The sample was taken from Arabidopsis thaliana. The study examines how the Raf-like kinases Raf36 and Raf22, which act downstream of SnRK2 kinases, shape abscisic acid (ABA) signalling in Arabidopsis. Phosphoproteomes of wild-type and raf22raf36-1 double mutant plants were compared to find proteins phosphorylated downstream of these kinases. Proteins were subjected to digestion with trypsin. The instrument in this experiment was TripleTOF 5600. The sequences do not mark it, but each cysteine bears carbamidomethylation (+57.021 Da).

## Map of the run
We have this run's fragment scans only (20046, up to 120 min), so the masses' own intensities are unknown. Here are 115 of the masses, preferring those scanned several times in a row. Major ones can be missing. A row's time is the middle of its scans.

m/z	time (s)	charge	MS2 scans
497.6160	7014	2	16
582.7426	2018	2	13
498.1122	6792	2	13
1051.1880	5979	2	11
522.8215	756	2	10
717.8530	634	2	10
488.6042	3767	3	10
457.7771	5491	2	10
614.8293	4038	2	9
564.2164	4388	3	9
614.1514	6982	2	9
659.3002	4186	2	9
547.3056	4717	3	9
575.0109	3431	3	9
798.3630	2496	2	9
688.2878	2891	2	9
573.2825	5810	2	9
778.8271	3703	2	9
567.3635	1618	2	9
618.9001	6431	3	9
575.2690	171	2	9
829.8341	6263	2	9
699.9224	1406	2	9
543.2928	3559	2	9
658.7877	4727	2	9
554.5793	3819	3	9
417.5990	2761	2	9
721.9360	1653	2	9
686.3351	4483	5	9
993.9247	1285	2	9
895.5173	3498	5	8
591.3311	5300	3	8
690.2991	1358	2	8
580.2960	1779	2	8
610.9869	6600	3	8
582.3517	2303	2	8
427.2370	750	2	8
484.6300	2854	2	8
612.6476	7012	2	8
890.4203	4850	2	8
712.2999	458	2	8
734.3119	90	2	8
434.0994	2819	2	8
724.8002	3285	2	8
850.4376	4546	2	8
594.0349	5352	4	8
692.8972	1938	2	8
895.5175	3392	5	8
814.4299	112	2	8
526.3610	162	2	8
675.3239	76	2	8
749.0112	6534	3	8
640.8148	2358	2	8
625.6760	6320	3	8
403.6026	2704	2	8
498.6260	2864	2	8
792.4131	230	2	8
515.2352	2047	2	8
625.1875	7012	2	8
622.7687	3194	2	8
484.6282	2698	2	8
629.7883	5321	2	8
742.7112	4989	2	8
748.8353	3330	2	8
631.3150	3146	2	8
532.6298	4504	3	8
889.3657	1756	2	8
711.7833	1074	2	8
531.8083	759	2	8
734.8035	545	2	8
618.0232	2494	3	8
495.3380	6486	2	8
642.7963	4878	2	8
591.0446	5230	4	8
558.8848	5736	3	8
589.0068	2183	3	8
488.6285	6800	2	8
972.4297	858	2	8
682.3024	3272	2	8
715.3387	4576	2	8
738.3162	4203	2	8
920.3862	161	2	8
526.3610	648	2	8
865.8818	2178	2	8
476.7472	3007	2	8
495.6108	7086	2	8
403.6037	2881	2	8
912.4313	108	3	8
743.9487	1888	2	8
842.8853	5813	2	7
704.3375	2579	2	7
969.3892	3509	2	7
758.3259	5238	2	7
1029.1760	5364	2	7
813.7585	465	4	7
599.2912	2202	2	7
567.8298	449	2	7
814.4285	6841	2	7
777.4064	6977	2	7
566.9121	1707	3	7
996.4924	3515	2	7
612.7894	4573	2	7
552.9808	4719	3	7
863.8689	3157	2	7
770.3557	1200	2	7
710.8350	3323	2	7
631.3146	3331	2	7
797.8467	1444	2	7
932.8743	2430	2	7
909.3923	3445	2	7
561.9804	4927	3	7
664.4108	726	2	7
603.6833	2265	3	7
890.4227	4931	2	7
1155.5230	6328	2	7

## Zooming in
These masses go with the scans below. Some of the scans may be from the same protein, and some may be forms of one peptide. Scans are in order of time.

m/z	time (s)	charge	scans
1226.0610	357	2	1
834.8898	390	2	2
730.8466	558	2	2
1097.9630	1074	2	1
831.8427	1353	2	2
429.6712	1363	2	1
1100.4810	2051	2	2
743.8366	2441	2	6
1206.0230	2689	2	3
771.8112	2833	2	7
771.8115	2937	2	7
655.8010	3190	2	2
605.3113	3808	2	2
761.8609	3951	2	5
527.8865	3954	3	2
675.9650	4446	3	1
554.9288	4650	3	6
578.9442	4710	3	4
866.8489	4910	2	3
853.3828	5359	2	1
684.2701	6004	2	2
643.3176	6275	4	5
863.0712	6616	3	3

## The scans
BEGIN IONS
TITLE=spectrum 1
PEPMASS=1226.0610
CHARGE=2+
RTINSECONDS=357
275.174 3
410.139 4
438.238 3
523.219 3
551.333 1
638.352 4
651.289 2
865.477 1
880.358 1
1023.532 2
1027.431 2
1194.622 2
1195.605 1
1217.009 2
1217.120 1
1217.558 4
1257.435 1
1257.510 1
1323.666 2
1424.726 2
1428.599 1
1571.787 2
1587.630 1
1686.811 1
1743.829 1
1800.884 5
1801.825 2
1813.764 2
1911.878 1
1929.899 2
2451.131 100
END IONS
Interpretation: DFM[Oxidation]IQGGDFTEGNGTGGISIYGAK
Posterior probability: 99%
Identified fragments:
* 275.174 = y3
* 438.238 = y4
* 551.333 = y5
* 638.352 = y6
* 865.477 = y9
* 1023.532 = y11
* 1194.622 = y13
* 1323.666 = y14
* 1424.726 = y15
* 1571.787 = y16
* 1686.811 = y17
* 1743.829 = y18
* 1800.884 = y19
* 410.139 = b3
* 523.219 = b4
* 651.289 = b5
* 880.358 = b8
* 1027.431 = b9
* 1257.510 = b11
* 1428.599 = b13
* 1813.764 = b18
* 1911.878 = y20-NH3
* 1217.558 = p-NH3^2
* 2451.131 = p

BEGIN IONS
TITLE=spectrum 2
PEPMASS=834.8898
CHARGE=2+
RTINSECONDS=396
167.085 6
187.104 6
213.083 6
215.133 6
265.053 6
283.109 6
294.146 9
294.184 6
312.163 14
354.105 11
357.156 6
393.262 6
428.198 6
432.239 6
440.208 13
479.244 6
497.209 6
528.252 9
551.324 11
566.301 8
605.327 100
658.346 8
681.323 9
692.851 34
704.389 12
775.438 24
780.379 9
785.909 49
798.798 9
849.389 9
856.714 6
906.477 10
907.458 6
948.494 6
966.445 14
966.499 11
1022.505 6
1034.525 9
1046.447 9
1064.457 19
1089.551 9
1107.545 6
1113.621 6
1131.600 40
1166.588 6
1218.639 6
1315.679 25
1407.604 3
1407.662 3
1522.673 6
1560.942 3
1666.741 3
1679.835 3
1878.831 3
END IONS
Interpretation: SVS[Phospho]PSPQMAVPDVFK
Posterior probability: 98%
Identified fragments:
* 294.184 = y2
* 605.327 = y5
* 704.389 = y6
* 775.438 = y7
* 906.477 = y8
* 1034.525 = y9
* 1131.600 = y10
* 566.301 = y10^2
* 1218.639 = y11
* 1315.679 = y12
* 658.346 = y12^2
* 354.105 = b3
* 1064.457 = b10
* 1522.673 = b14
* 692.851 = y13-H3PO4^2
* 440.208 = b5-H3PO4
* 1046.447 = b10-H2O
* 785.909 = p-H3PO4^2
* 428.198 = int(PQMA)

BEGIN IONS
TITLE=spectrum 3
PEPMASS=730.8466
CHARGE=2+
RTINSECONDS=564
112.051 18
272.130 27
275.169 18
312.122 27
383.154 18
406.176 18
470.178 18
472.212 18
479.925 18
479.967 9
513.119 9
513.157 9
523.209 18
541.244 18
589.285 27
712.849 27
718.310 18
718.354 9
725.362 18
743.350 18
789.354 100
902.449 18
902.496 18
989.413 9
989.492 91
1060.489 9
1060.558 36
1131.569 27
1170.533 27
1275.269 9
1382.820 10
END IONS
Interpretation: EAEAASLAEDAQQK
Posterior probability: 90%
Identified fragments:
* 275.169 = y2
* 589.285 = y5
* 789.354 = y7
* 902.449 = y8
* 989.492 = y9
* 1131.569 = y11
* 472.212 = b5
* 743.350 = b8
* 312.122 = b3-H2O
* 383.154 = b4-H2O

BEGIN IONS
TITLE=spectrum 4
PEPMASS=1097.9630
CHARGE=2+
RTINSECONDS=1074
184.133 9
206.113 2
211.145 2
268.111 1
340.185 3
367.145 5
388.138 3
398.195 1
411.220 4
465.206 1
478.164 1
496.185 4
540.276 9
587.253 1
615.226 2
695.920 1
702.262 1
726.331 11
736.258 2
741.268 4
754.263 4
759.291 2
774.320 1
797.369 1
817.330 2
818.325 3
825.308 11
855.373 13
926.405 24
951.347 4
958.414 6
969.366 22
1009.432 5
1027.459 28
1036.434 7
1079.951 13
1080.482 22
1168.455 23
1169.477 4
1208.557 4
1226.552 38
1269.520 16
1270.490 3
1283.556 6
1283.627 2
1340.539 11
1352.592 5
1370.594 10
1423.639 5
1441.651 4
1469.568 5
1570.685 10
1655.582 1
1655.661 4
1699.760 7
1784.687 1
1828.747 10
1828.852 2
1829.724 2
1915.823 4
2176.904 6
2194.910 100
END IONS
Interpretation: PLEAEGEEATAQGSAEEESSSS
Posterior probability: 99%
Identified fragments:
* 367.145 = y4
* 496.185 = y5
* 754.263 = y7
* 825.308 = y8
* 969.366 = y10
* 1168.455 = y12
* 1269.520 = y13
* 1340.539 = y14
* 1469.568 = y15
* 1655.661 = y17
* 1784.687 = y18
* 211.145 = b2
* 340.185 = b3
* 411.220 = b4
* 540.276 = b5
* 726.331 = b7
* 855.373 = b8
* 926.405 = b9
* 1027.459 = b10
* 1226.552 = b12
* 1283.556 = b13
* 1370.594 = b14
* 1441.651 = b15
* 1570.685 = b16
* 1699.760 = b17
* 1828.747 = b18
* 1915.823 = b19
* 736.258 = y7-H2O
* 951.347 = y10-H2O
* 1009.432 = b10-H2O
* 1080.482 = b11-H2O
* 1208.557 = b12-H2O
* 1352.592 = b14-H2O
* 1423.639 = b15-H2O
* 2194.910 = p

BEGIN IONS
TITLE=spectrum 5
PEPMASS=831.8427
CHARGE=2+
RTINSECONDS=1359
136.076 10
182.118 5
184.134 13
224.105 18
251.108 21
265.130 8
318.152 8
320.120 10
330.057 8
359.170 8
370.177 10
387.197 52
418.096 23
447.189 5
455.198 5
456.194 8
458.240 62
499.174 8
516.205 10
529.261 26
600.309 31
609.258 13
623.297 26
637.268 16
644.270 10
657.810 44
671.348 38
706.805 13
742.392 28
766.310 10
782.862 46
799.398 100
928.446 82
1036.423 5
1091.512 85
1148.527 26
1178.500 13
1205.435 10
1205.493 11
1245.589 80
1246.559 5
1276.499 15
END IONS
Interpretation: SYS[Phospho]PGYEGAAAAAPDR
Posterior probability: 99%
Identified fragments:
* 387.197 = y3
* 458.240 = y4
* 600.309 = y6
* 671.348 = y7
* 742.392 = y8
* 799.398 = y9
* 928.446 = y10
* 1091.512 = y11
* 1148.527 = y12
* 1245.589 = y13
* 623.297 = y13^2
* 706.805 = y14^2
* 418.096 = b3
* 1205.435 = b12
* 1276.499 = b13
* 370.177 = y3-NH3
* 657.810 = y14-H3PO4^2
* 320.120 = b3-H3PO4
* 637.268 = b6-H3PO4
* 766.310 = b7-H3PO4
* 1036.423 = b11-H3PO4
* 1178.500 = b13-H3PO4
* 782.862 = p-H3PO4^2
* 447.189 = int(PGYE)
* 136.076 = imm. Y

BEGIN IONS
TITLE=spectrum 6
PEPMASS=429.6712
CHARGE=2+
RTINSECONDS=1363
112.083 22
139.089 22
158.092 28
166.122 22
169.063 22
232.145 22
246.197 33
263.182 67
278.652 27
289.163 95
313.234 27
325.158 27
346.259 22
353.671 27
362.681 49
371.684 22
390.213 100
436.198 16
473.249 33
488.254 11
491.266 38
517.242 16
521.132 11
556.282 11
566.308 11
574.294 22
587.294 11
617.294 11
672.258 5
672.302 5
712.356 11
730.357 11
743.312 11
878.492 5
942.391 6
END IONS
Interpretation: EGT[Phospho]TTGGR
Posterior probability: 85%
Could also be: EGTT[Phospho]TGGR (confidence 10%)
Localization is not certain.
Identified fragments (best match):
* 232.145 = y2
* 289.163 = y3
* 390.213 = y4
* 491.266 = y5
* 672.258 = y6
* 158.092 = y1-NH3
* 473.249 = y5-H2O
* 574.294 = y6-H3PO4
* 169.063 = b2-H2O

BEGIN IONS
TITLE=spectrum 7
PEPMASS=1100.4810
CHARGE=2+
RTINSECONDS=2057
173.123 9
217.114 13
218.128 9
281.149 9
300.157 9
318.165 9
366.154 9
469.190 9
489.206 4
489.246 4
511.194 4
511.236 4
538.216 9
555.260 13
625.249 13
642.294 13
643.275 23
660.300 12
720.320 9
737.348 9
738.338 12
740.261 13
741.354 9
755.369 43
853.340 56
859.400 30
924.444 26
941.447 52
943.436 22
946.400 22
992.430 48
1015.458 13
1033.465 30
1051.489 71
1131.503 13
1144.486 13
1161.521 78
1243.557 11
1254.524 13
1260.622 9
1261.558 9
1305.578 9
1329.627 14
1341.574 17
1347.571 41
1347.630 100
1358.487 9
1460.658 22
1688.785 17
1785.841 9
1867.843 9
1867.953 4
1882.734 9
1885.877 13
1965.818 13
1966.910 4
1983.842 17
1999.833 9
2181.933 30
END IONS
Interpretation: T[Phospho]VGSSNNISVQSSPSHGYTPT
Posterior probability: 40%
Could also be: TVGS[Phospho]SNNISVQSSPSHGYTPT (confidence 25%); TVGSS[Phospho]NNISVQSSPSHGYTPT (confidence 20%)
Localization is not certain.
Identified fragments (best match):
* 318.165 = y3
* 859.400 = y8
* 1033.465 = y10
* 1161.521 = y11
* 1347.630 = y13
* 1688.785 = y16
* 740.261 = b7
* 853.340 = b8
* 1254.524 = b12
* 1341.574 = b13
* 1983.842 = b19
* 992.430 = b19^2
* 300.157 = y3-H2O
* 1015.458 = y10-H2O
* 1144.486 = y11-NH3
* 1243.557 = y12-NH3
* 1329.627 = y13-H2O
* 642.294 = b7-H3PO4
* 755.369 = b8-H3PO4
* 1885.877 = b19-H3PO4
* 1965.818 = b19-H2O
* 943.436 = b19-H3PO4^2
* 1051.489 = p-H3PO4^2

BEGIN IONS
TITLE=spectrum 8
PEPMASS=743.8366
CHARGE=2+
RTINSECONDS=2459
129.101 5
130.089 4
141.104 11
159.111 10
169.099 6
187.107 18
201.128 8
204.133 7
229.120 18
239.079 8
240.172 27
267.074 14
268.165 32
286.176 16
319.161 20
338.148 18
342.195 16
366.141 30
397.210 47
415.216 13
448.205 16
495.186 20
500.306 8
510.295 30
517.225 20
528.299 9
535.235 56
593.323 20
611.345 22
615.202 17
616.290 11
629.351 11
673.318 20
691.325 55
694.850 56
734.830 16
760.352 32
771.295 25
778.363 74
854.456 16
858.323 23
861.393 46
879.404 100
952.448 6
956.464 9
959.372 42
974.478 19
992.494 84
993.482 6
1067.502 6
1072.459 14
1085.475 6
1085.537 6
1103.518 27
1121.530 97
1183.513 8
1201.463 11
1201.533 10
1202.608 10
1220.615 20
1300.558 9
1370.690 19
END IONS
Interpretation: SVVELTSGVS[Phospho]EDGK
Posterior probability: 95%
Identified fragments:
* 204.133 = y2
* 319.161 = y3
* 448.205 = y4
* 615.202 = y5
* 771.295 = y7
* 858.323 = y8
* 959.372 = y9
* 1072.459 = y10
* 1300.558 = y12
* 187.107 = b2
* 286.176 = b3
* 415.216 = b4
* 528.299 = b5
* 629.351 = b6
* 129.101 = y1-H2O
* 517.225 = y5-H3PO4
* 616.290 = y6-H3PO4
* 673.318 = y7-H3PO4
* 760.352 = y8-H3PO4
* 861.393 = y9-H3PO4
* 974.478 = y10-H3PO4
* 1103.518 = y11-H3PO4
* 1202.608 = y12-H3PO4
* 691.325 = y13-H2O^2
* 169.099 = b2-H2O
* 268.165 = b3-H2O
* 397.210 = b4-H2O
* 510.295 = b5-H2O
* 611.345 = b6-H2O
* 854.456 = b9-H2O
* 159.111 = a2
* 500.306 = a5
* 694.850 = p-H3PO4^2
* 734.830 = p-H2O^2
* 229.120 = int(VE)
* 239.079 = int(VS[Phospho]-CO)
* 267.074 = int(VS[Phospho])

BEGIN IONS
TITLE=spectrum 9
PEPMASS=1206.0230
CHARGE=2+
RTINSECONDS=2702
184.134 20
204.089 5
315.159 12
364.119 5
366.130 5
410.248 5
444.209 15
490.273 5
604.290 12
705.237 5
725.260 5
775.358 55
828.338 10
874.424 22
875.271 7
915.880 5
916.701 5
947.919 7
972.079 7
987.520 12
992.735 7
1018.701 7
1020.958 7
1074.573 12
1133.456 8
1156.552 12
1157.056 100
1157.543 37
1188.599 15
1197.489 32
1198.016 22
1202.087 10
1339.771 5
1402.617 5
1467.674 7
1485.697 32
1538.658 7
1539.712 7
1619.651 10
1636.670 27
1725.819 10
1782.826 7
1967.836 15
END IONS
Interpretation: NSLESGNGS[Phospho]PEANSLVGNDENVK
Posterior probability: 85%
Identified fragments:
* 604.290 = y5
* 775.358 = y7
* 874.424 = y8
* 987.520 = y9
* 1188.599 = y11
* 1485.697 = y14
* 1967.836 = y19
* 444.209 = b4
* 1636.670 = b16
* 1725.819 = y17-H3PO4
* 1782.826 = y18-H3PO4
* 828.338 = b9-H3PO4
* 1619.651 = b16-NH3
* 1157.056 = p-H3PO4^2
* 1197.489 = p-NH3^2

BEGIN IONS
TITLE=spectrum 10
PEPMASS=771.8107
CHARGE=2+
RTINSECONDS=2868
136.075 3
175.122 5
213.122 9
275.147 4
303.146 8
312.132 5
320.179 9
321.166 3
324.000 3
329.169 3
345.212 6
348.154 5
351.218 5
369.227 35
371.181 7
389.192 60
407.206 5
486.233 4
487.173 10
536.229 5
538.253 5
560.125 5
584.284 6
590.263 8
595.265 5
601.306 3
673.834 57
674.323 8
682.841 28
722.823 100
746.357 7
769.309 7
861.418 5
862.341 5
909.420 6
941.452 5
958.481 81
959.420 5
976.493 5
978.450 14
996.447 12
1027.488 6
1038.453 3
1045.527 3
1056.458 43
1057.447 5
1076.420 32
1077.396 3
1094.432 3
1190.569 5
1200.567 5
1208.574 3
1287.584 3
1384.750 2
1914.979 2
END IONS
Interpretation: RYS[Phospho]PPYYS[Phospho]PPR
Posterior probability: 99%
Identified fragments:
* 175.122 = y1
* 369.227 = y3
* 536.229 = y4
* 862.341 = y6
* 959.420 = y7
* 1056.458 = y8
* 320.179 = b2
* 487.173 = b3
* 351.218 = y3-H2O
* 601.306 = y5-H3PO4
* 861.418 = y7-H3PO4
* 958.481 = y8-H3PO4
* 1038.453 = y8-H2O
* 303.146 = b2-NH3
* 389.192 = b3-H3PO4
* 746.357 = b6-H3PO4
* 909.420 = b7-H3PO4
* 1076.420 = b8-H3PO4
* 722.823 = p-H3PO4^2
* 136.075 = imm. Y

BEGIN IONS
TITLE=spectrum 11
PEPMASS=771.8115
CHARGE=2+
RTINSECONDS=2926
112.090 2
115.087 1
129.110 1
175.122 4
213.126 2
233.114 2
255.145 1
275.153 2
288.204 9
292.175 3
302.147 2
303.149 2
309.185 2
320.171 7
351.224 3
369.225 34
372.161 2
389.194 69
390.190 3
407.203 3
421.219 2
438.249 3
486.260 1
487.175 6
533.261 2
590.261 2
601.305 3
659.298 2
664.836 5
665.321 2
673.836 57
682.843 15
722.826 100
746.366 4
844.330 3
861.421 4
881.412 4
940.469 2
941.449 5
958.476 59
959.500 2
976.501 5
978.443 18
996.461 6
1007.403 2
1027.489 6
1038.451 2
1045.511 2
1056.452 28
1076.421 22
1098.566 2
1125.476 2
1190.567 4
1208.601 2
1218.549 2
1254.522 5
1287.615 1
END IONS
Same precursor as scan 10. Shared peaks include that scan's b2, b3, y1, y3 and y8.
Interpretation: RYS[Phospho]PPYYS[Phospho]PPR
Posterior probability: 99%
Identified fragments:
* 175.122 = y1
* 369.225 = y3
* 1056.452 = y8
* 320.171 = b2
* 487.175 = b3
* 844.330 = b6
* 1007.403 = b7
* 255.145 = y2-NH3
* 438.249 = y4-H3PO4
* 601.305 = y5-H3PO4
* 861.421 = y7-H3PO4
* 958.476 = y8-H3PO4
* 1038.451 = y8-H2O
* 1125.476 = y9-H3PO4
* 303.149 = b2-NH3
* 389.194 = b3-H3PO4
* 746.366 = b6-H3PO4
* 1076.421 = b8-H3PO4
* 292.175 = a2
* 722.826 = p-H3PO4^2

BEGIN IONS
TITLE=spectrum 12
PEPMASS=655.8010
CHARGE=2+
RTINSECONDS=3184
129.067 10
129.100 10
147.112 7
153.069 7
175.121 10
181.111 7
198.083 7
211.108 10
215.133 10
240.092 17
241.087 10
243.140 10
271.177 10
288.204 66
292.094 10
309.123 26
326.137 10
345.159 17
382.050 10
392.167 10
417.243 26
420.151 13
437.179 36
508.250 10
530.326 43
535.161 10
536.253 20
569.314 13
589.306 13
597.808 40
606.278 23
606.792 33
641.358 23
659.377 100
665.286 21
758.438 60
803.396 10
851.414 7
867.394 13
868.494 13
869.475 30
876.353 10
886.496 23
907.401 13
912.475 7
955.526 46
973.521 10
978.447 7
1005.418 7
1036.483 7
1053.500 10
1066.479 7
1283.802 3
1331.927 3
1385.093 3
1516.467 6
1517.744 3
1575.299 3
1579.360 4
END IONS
Interpretation: EQS[Phospho]QVELELR
Posterior probability: 99%
Identified fragments:
* 175.121 = y1
* 288.204 = y2
* 417.243 = y3
* 530.326 = y4
* 659.377 = y5
* 758.438 = y6
* 886.496 = y7
* 1053.500 = y8
* 271.177 = y2-NH3
* 641.358 = y5-H2O
* 868.494 = y7-H2O
* 869.475 = y7-NH3
* 955.526 = y8-H3PO4
* 1036.483 = y8-NH3
* 535.161 = b4-H2O
* 876.353 = b7-H2O

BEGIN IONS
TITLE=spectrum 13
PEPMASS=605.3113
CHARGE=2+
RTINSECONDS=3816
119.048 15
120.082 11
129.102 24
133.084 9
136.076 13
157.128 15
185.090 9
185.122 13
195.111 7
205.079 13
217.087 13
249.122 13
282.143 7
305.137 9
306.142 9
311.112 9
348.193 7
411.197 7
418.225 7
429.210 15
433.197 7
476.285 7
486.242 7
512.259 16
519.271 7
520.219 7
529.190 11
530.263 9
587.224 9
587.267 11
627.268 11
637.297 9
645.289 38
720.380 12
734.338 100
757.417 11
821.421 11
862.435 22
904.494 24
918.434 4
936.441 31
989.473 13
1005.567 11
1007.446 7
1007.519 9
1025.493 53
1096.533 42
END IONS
Interpretation: IAYKPPSFTDA
Posterior probability: 99%
Identified fragments:
* 205.079 = y2
* 734.338 = y7
* 862.435 = y8
* 1025.493 = y9
* 1096.533 = y10
* 348.193 = b3
* 476.285 = b4
* 757.417 = b7
* 904.494 = b8
* 249.122 = int(FT)
* 282.143 = int(PPS)
* 429.210 = int(PPSF)
* 530.263 = int(PPSFT)
* 645.289 = int(PPSFTD)
* 120.082 = imm. F
* 136.076 = imm. Y

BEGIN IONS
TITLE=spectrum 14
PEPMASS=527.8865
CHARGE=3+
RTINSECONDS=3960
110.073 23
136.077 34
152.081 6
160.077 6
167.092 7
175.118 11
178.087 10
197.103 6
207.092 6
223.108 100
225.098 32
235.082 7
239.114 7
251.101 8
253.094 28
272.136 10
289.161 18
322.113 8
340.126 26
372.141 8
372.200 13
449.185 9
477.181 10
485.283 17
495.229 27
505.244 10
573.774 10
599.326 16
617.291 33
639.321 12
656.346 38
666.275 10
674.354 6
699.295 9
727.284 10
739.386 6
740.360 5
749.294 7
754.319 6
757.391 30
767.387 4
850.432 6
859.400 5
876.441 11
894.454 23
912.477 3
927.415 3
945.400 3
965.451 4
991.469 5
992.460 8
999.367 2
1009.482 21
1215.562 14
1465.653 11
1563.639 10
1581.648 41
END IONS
Interpretation: SYSHDHTGNLT[Phospho]NR
Posterior probability: 98%
Identified fragments:
* 175.118 = y1
* 289.161 = y2
* 754.319 = y6
* 666.275 = y11^2
* 251.101 = b2
* 727.284 = b6
* 272.136 = y2-NH3
* 372.200 = y3-H3PO4
* 485.283 = y4-H3PO4
* 599.326 = y5-H3PO4
* 656.346 = y6-H3PO4
* 757.391 = y7-H3PO4
* 894.454 = y8-H3PO4
* 1009.482 = y9-H3PO4
* 505.244 = y9-H3PO4^2
* 573.774 = y10-H3PO4^2
* 617.291 = y11-H3PO4^2
* 223.108 = a2
* 495.229 = p-H3PO4^3
* 197.103 = int(SH-CO)
* 225.098 = int(SH)
* 239.114 = int(HT)
* 253.094 = int(HD)
* 322.113 = int(SHD-H2O)
* 340.126 = int(SHD)
* 477.181 = int(SHDH)
* 110.073 = imm. H
* 136.077 = imm. Y

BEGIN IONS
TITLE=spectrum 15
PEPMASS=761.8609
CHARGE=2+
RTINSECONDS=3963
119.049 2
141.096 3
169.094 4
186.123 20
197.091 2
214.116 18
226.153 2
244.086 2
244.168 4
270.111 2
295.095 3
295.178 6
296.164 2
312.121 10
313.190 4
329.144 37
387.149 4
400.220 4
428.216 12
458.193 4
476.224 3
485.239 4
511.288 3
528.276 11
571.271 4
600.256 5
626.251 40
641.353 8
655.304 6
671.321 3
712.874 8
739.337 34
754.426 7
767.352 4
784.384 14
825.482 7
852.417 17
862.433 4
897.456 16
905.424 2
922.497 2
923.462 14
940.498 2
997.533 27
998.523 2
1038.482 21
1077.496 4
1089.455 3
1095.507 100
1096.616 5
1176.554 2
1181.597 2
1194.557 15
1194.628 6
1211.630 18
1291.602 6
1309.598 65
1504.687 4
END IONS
Interpretation: NVDVGDALISQS[Phospho]PK
Posterior probability: 98%
Identified fragments:
* 244.168 = y2
* 626.251 = y5
* 739.337 = y6
* 852.417 = y7
* 923.462 = y8
* 1038.482 = y9
* 1095.507 = y10
* 1194.557 = y11
* 1309.598 = y12
* 655.304 = y12^2
* 214.116 = b2
* 329.144 = b3
* 428.216 = b4
* 485.239 = b5
* 600.256 = b6
* 784.384 = b8
* 897.456 = b9
* 226.153 = y2-H2O
* 313.190 = y3-H3PO4
* 528.276 = y5-H3PO4
* 641.353 = y6-H3PO4
* 825.482 = y8-H3PO4
* 940.498 = y9-H3PO4
* 997.533 = y10-H3PO4
* 1077.496 = y10-H2O
* 1096.616 = y11-H3PO4
* 1176.554 = y11-H2O
* 1211.630 = y12-H3PO4
* 1291.602 = y12-H2O
* 197.091 = b2-NH3
* 312.121 = b3-NH3
* 767.352 = b8-NH3
* 1181.597 = b12-H3PO4
* 186.123 = a2
* 400.220 = a4
* 712.874 = p-H3PO4^2
* 387.149 = int(DVGD)

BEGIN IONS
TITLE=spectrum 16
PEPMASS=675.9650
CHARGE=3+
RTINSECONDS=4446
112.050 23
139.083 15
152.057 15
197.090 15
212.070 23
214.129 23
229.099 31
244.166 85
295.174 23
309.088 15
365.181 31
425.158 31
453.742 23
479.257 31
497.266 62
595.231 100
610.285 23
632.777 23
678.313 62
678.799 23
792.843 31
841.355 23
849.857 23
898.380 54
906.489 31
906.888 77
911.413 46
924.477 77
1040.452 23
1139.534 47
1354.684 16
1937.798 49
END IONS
Interpretation: VNNNNDSEVETSKPSS[Phospho]PK
Posterior probability: 80%
Could also be: VNNNNDSEVETSKPS[Phospho]SPK (confidence 20%)
Localization is not certain.
Identified fragments (best match):
* 244.166 = y2
* 911.413 = y8
* 1040.452 = y9
* 1139.534 = y10
* 678.313 = y12^2
* 792.843 = y14^2
* 849.857 = y15^2
* 906.888 = y16^2
* 497.266 = y5-H3PO4
* 841.355 = y15-NH3^2
* 898.380 = y16-NH3^2
* 197.090 = b2-NH3

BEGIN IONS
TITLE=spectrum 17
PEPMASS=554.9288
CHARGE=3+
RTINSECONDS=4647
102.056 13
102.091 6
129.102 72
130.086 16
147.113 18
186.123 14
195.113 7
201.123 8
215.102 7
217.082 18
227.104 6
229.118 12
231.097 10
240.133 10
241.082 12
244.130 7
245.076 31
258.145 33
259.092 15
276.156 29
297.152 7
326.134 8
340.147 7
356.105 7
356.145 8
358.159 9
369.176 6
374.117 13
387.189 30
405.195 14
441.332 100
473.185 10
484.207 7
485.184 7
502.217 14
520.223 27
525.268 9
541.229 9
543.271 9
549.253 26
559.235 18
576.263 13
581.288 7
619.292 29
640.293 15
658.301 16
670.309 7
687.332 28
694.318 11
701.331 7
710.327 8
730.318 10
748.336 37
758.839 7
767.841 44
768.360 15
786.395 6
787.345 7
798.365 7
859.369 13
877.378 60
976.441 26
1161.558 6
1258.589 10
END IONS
Interpretation: KDEEGKVEEVDEEK
Posterior probability: 99%
Identified fragments:
* 147.113 = y1
* 276.156 = y2
* 405.195 = y3
* 520.223 = y4
* 619.292 = y5
* 748.336 = y6
* 877.378 = y7
* 976.441 = y8
* 1161.558 = y10
* 581.288 = y10^2
* 710.327 = y12^2
* 767.841 = y13^2
* 244.130 = b2
* 502.217 = b4
* 559.235 = b5
* 687.332 = b6
* 786.395 = b7
* 1258.589 = b11
* 694.318 = b12^2
* 758.839 = b13^2
* 129.102 = y1-H2O
* 130.086 = y1-NH3
* 258.145 = y2-H2O
* 387.189 = y3-H2O
* 730.318 = y6-H2O
* 859.369 = y7-H2O
* 701.331 = y12-H2O^2
* 227.104 = b2-NH3
* 356.145 = b3-NH3
* 484.207 = b4-H2O
* 485.184 = b4-NH3
* 541.229 = b5-H2O
* 670.309 = b6-NH3
* 549.253 = p-NH3^3
* 186.123 = int(GK)
* 201.123 = int(VE-CO)
* 215.102 = int(VD)
* 217.082 = int(DE-CO)
* 229.118 = int(VE)
* 231.097 = int(EE-CO)
* 241.082 = int(EE-H2O)
* 245.076 = int(DE)
* 259.092 = int(EE)
* 358.159 = int(VEE)
* 374.117 = int(DEE)
* 473.185 = int(EEVD)
* 102.056 = imm. E

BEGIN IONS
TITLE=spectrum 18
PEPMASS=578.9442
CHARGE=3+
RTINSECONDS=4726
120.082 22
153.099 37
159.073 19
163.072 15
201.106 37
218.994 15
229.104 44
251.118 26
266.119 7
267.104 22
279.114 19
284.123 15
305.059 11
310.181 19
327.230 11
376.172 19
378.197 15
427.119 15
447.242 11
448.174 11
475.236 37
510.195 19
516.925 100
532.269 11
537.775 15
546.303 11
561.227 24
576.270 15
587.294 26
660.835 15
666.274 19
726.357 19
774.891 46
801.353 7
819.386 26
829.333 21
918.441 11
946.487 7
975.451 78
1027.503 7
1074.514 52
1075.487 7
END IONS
Interpretation: DAPMFVVGVNEHEYK
Posterior probability: 99%
Identified fragments:
* 310.181 = y2
* 576.270 = y4
* 918.441 = y7
* 975.451 = y8
* 1074.514 = y9
* 587.294 = y10^2
* 660.835 = y11^2
* 726.357 = y12^2
* 774.891 = y13^2
* 516.925 = y13^3
* 284.123 = b3
* 801.353 = y6-H2O
* 376.172 = int(PMF)
* 475.236 = int(PMFV)
* 510.195 = int(NEHE)
* 120.082 = imm. F

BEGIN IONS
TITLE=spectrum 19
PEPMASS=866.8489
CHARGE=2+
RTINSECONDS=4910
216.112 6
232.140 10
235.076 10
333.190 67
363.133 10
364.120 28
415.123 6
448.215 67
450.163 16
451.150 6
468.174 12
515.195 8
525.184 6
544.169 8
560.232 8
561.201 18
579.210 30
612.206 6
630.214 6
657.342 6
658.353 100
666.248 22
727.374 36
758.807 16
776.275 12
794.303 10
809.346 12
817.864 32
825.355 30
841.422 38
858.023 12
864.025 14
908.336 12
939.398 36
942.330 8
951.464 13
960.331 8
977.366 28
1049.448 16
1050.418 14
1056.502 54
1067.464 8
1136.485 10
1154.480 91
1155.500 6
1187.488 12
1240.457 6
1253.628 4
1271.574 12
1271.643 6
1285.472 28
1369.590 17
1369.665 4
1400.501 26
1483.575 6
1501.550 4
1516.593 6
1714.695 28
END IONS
Interpretation: SEM[Oxidation]SQSQNS[Phospho]PIDTGR
Posterior probability: 99%
Identified fragments:
* 232.140 = y2
* 333.190 = y3
* 448.215 = y4
* 658.353 = y6
* 825.355 = y7
* 939.398 = y8
* 1067.464 = y9
* 1154.480 = y10
* 1369.590 = y12
* 1516.593 = y13
* 758.807 = y13^2
* 364.120 = b3
* 451.150 = b4
* 579.210 = b5
* 666.248 = b6
* 794.303 = b7
* 908.336 = b8
* 1285.472 = b11
* 1400.501 = b12
* 1501.550 = b13
* 727.374 = y7-H3PO4
* 841.422 = y8-H3PO4
* 1049.448 = y9-H2O
* 1050.418 = y9-NH3
* 1056.502 = y10-H3PO4
* 1136.485 = y10-H2O
* 1271.574 = y12-H3PO4
* 561.201 = b5-H2O
* 776.275 = b7-H2O
* 977.366 = b9-H3PO4
* 1187.488 = b11-H3PO4
* 817.864 = p-H3PO4^2
* 235.076 = int(M[Oxidation]S)
* 363.133 = int(M[Oxidation]SQ)
* 450.163 = int(M[Oxidation]SQS)

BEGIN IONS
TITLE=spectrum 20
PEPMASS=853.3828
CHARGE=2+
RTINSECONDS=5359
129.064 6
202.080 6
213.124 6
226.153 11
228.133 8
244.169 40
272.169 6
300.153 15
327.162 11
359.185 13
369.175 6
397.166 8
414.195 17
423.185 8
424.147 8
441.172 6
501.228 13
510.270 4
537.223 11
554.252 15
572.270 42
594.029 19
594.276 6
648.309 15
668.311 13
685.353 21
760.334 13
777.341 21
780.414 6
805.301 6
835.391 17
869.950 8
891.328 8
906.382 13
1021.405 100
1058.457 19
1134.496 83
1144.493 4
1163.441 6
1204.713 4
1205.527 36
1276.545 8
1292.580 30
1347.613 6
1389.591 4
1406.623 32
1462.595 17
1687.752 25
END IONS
Interpretation: DALNSAIDEEMSADPK
Posterior probability: 99%
Identified fragments:
* 244.169 = y2
* 648.309 = y6
* 777.341 = y7
* 906.382 = y8
* 1021.405 = y9
* 1134.496 = y10
* 1205.527 = y11
* 1292.580 = y12
* 1406.623 = y13
* 300.153 = b3
* 414.195 = b4
* 501.228 = b5
* 572.270 = b6
* 685.353 = b7
* 1058.457 = b10
* 1276.545 = b12
* 1462.595 = b14
* 226.153 = y2-H2O
* 594.276 = y11-H2O^2
* 1389.591 = y13-NH3
* 397.166 = b4-NH3
* 554.252 = b6-H2O
* 202.080 = int(NS)
* 228.133 = int(LN)

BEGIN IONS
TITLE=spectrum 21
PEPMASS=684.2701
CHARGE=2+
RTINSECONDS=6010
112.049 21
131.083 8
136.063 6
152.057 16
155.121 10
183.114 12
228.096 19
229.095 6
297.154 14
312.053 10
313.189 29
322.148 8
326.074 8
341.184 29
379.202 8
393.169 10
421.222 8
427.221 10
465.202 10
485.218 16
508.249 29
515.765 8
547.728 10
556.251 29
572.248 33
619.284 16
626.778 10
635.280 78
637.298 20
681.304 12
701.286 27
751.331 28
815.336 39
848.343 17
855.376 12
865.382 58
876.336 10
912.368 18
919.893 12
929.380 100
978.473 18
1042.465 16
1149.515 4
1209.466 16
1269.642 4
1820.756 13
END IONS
Interpretation: SAS[Phospho]INNESYM[Oxidation]R
Posterior probability: 85%
Could also be: S[Phospho]ASINNESYM[Oxidation]R (confidence 10%)
Localization is not certain.
Identified fragments (best match):
* 322.148 = y2
* 485.218 = y3
* 572.248 = y4
* 701.286 = y5
* 815.336 = y6
* 929.380 = y7
* 1042.465 = y8
* 1209.466 = y9
* 326.074 = b3
* 421.222 = y3-CH4SO
* 508.249 = y4-CH4SO
* 637.298 = y5-CH4SO
* 751.331 = y6-CH4SO
* 865.382 = y7-CH4SO
* 556.251 = y9-H3PO4^2
* 228.096 = b3-H3PO4
* 341.184 = b4-H3PO4
* 131.083 = a2
* 635.280 = p-H3PO4^2
* 229.095 = int(NN)

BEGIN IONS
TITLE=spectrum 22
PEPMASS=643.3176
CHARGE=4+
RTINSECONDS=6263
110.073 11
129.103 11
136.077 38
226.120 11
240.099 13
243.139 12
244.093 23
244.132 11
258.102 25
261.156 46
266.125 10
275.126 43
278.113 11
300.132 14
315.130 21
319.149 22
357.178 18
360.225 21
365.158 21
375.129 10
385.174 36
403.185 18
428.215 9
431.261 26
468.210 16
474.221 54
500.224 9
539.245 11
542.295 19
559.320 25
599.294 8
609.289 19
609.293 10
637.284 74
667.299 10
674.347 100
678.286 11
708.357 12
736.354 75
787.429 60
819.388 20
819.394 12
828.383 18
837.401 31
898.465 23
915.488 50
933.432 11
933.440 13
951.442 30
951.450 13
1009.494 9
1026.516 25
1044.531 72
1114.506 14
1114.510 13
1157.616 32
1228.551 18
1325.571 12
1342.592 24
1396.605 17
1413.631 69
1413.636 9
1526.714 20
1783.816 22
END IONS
Interpretation: HHQAYVTNYNNALEQLDQAVNK
Posterior probability: 99%
Identified fragments:
* 261.156 = y2
* 360.225 = y3
* 431.261 = y4
* 559.320 = y5
* 674.347 = y6
* 787.429 = y7
* 915.488 = y8
* 1044.531 = y9
* 1157.616 = y10
* 275.126 = b2
* 403.185 = b3
* 474.221 = b4
* 637.284 = b5
* 319.149 = b5^2
* 736.354 = b6
* 837.401 = b7
* 951.442 = b8
* 1114.506 = b9
* 1228.551 = b10
* 1342.592 = b11
* 1413.631 = b12
* 1526.714 = b13
* 828.383 = b14^2
* 1783.816 = b15
* 129.103 = y1-H2O
* 244.132 = y2-NH3
* 542.295 = y5-NH3
* 898.465 = y8-NH3
* 1026.516 = y9-H2O
* 385.174 = b3-H2O
* 819.388 = b7-H2O
* 933.432 = b8-H2O
* 1325.571 = b11-NH3
* 1396.605 = b12-NH3
* 609.289 = a5
* 708.357 = a6
* 244.093 = int(DQ)
* 266.125 = int(HQ)
* 278.113 = int(NY)
* 300.132 = int(NNA)
* 315.130 = int(DQA)
* 357.178 = int(QLD)
* 428.215 = int(NALE)
* 500.224 = int(HQAY)
* 110.073 = imm. H
* 136.077 = imm. Y

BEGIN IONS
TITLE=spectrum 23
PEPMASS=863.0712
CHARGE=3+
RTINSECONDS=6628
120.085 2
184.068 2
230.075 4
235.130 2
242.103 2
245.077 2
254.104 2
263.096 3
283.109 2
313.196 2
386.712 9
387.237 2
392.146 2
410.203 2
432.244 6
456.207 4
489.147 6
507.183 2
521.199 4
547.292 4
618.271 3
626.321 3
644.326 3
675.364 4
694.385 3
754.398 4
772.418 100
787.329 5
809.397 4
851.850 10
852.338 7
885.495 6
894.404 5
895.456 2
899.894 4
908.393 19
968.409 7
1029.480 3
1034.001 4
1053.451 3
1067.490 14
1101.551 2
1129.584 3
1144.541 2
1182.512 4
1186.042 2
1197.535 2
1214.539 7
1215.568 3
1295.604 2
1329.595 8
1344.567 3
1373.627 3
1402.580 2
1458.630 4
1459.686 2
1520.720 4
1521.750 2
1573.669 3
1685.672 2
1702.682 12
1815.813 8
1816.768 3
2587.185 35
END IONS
Interpretation: NN[Deamidated]AGYPHNVVFDEDEIPSGVDVAK
Posterior probability: 55%
Could also be: N[Deamidated]NAGYPHNVVFDEDEIPSGVDVAK (confidence 40%)
Localization is not certain.
Identified fragments (best match):
* 432.244 = y4
* 675.364 = y7
* 772.418 = y8
* 386.712 = y8^2
* 885.495 = y9
* 1129.584 = y11
* 1373.627 = y13
* 1520.720 = y14
* 1034.001 = y19^2
* 230.075 = b2
* 521.199 = b5
* 968.409 = b9
* 1067.490 = b10
* 1214.539 = b11
* 1329.595 = b12
* 1458.630 = b13
* 1573.669 = b14
* 787.329 = b14^2
* 1702.682 = b15
* 851.850 = b15^2
* 1815.813 = b16
* 908.393 = b16^2
* 754.398 = y8-H2O
* 283.109 = b3-H2O
* 852.338 = b8-NH3
* 1197.535 = b11-NH3
* 1685.672 = b15-NH3
* 899.894 = b16-NH3^2
* 2587.185 = p
* 245.077 = int(DE)
* 392.146 = int(FDE)
* 456.207 = int(PSGVD)
* 489.147 = int(DEDE)

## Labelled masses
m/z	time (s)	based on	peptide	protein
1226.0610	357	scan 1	DFM[Oxidation]IQGGDFTEGNGTGGISIYGAK	CYP20-3
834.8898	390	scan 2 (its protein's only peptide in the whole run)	SVS[Phospho]PSPQMAVPDVFK	hypothetical protein (A0A178UNT9) (rests on one peptide)
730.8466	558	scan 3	EAEAASLAEDAQQK	PTAC16
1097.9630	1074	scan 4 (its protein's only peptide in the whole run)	PLEAEGEEATAQGSAEEESSSS	GrpE protein homolog (Q9XQC7) (rests on one peptide)
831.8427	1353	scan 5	SYS[Phospho]PGYEGAAAAAPDR	SCL30
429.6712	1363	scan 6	EGT[Phospho]TTGGR (site uncertain)	F13I12.120
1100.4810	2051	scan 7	T[Phospho]VGSSNNISVQSSPSHGYTPT (site uncertain)	hypothetical protein (A0A384LLQ1)
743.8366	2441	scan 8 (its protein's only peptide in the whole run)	SVVELTSGVS[Phospho]EDGK	UBP1B (rests on one peptide)
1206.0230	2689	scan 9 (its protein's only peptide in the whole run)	NSLESGNGS[Phospho]PEANSLVGNDENVK	MBB18.15 (rests on one peptide)
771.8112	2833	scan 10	RYS[Phospho]PPYYS[Phospho]PPR	SCL30
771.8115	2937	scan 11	RYS[Phospho]PPYYS[Phospho]PPR	SCL30
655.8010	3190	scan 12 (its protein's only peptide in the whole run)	EQS[Phospho]QVELELR	SNS1 (A0A178W650) (rests on one peptide)
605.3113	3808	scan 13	IAYKPPSFTDA	RBCS-1B
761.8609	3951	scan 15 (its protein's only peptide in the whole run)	NVDVGDALISQS[Phospho]PK	CYCT1-5 (rests on one peptide)
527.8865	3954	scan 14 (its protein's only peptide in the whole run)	SYSHDHTGNLT[Phospho]NR	CDKC-1 (or a close relative) (rests on one peptide)
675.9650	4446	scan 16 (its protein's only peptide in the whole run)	VNNNNDSEVETSKPSS[Phospho]PK (site uncertain)	hypothetical protein (A0A654GBI3) (rests on one peptide)
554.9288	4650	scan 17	KDEEGKVEEVDEEK	HSP90-2 (or a close relative)
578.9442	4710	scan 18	DAPMFVVGVNEHEYK	GAPC2 (or a close relative)
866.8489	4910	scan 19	SEM[Oxidation]SQSQNS[Phospho]PIDTGR	ESP4
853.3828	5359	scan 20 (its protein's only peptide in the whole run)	DALNSAIDEEMSADPK	PDH2 (rests on one peptide)
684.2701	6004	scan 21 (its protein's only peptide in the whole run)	SAS[Phospho]INNESYM[Oxidation]R (site uncertain)	SLK2 (rests on one peptide)
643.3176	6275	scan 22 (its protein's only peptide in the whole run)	HHQAYVTNYNNALEQLDQAVNK	MSD1 (rests on one peptide)
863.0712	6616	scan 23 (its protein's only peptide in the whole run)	NN[Deamidated]AGYPHNVVFDEDEIPSGVDVAK (site uncertain)	DRT112 (rests on one peptide)

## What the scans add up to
- Scans 5, 10 and 11: 2 peptides of Serine/arginine-rich SC35-like splicing factor SCL30 (SCL30, Q8L3X8). These scans cover residues 3-13 and 204-219 of its 262 residues.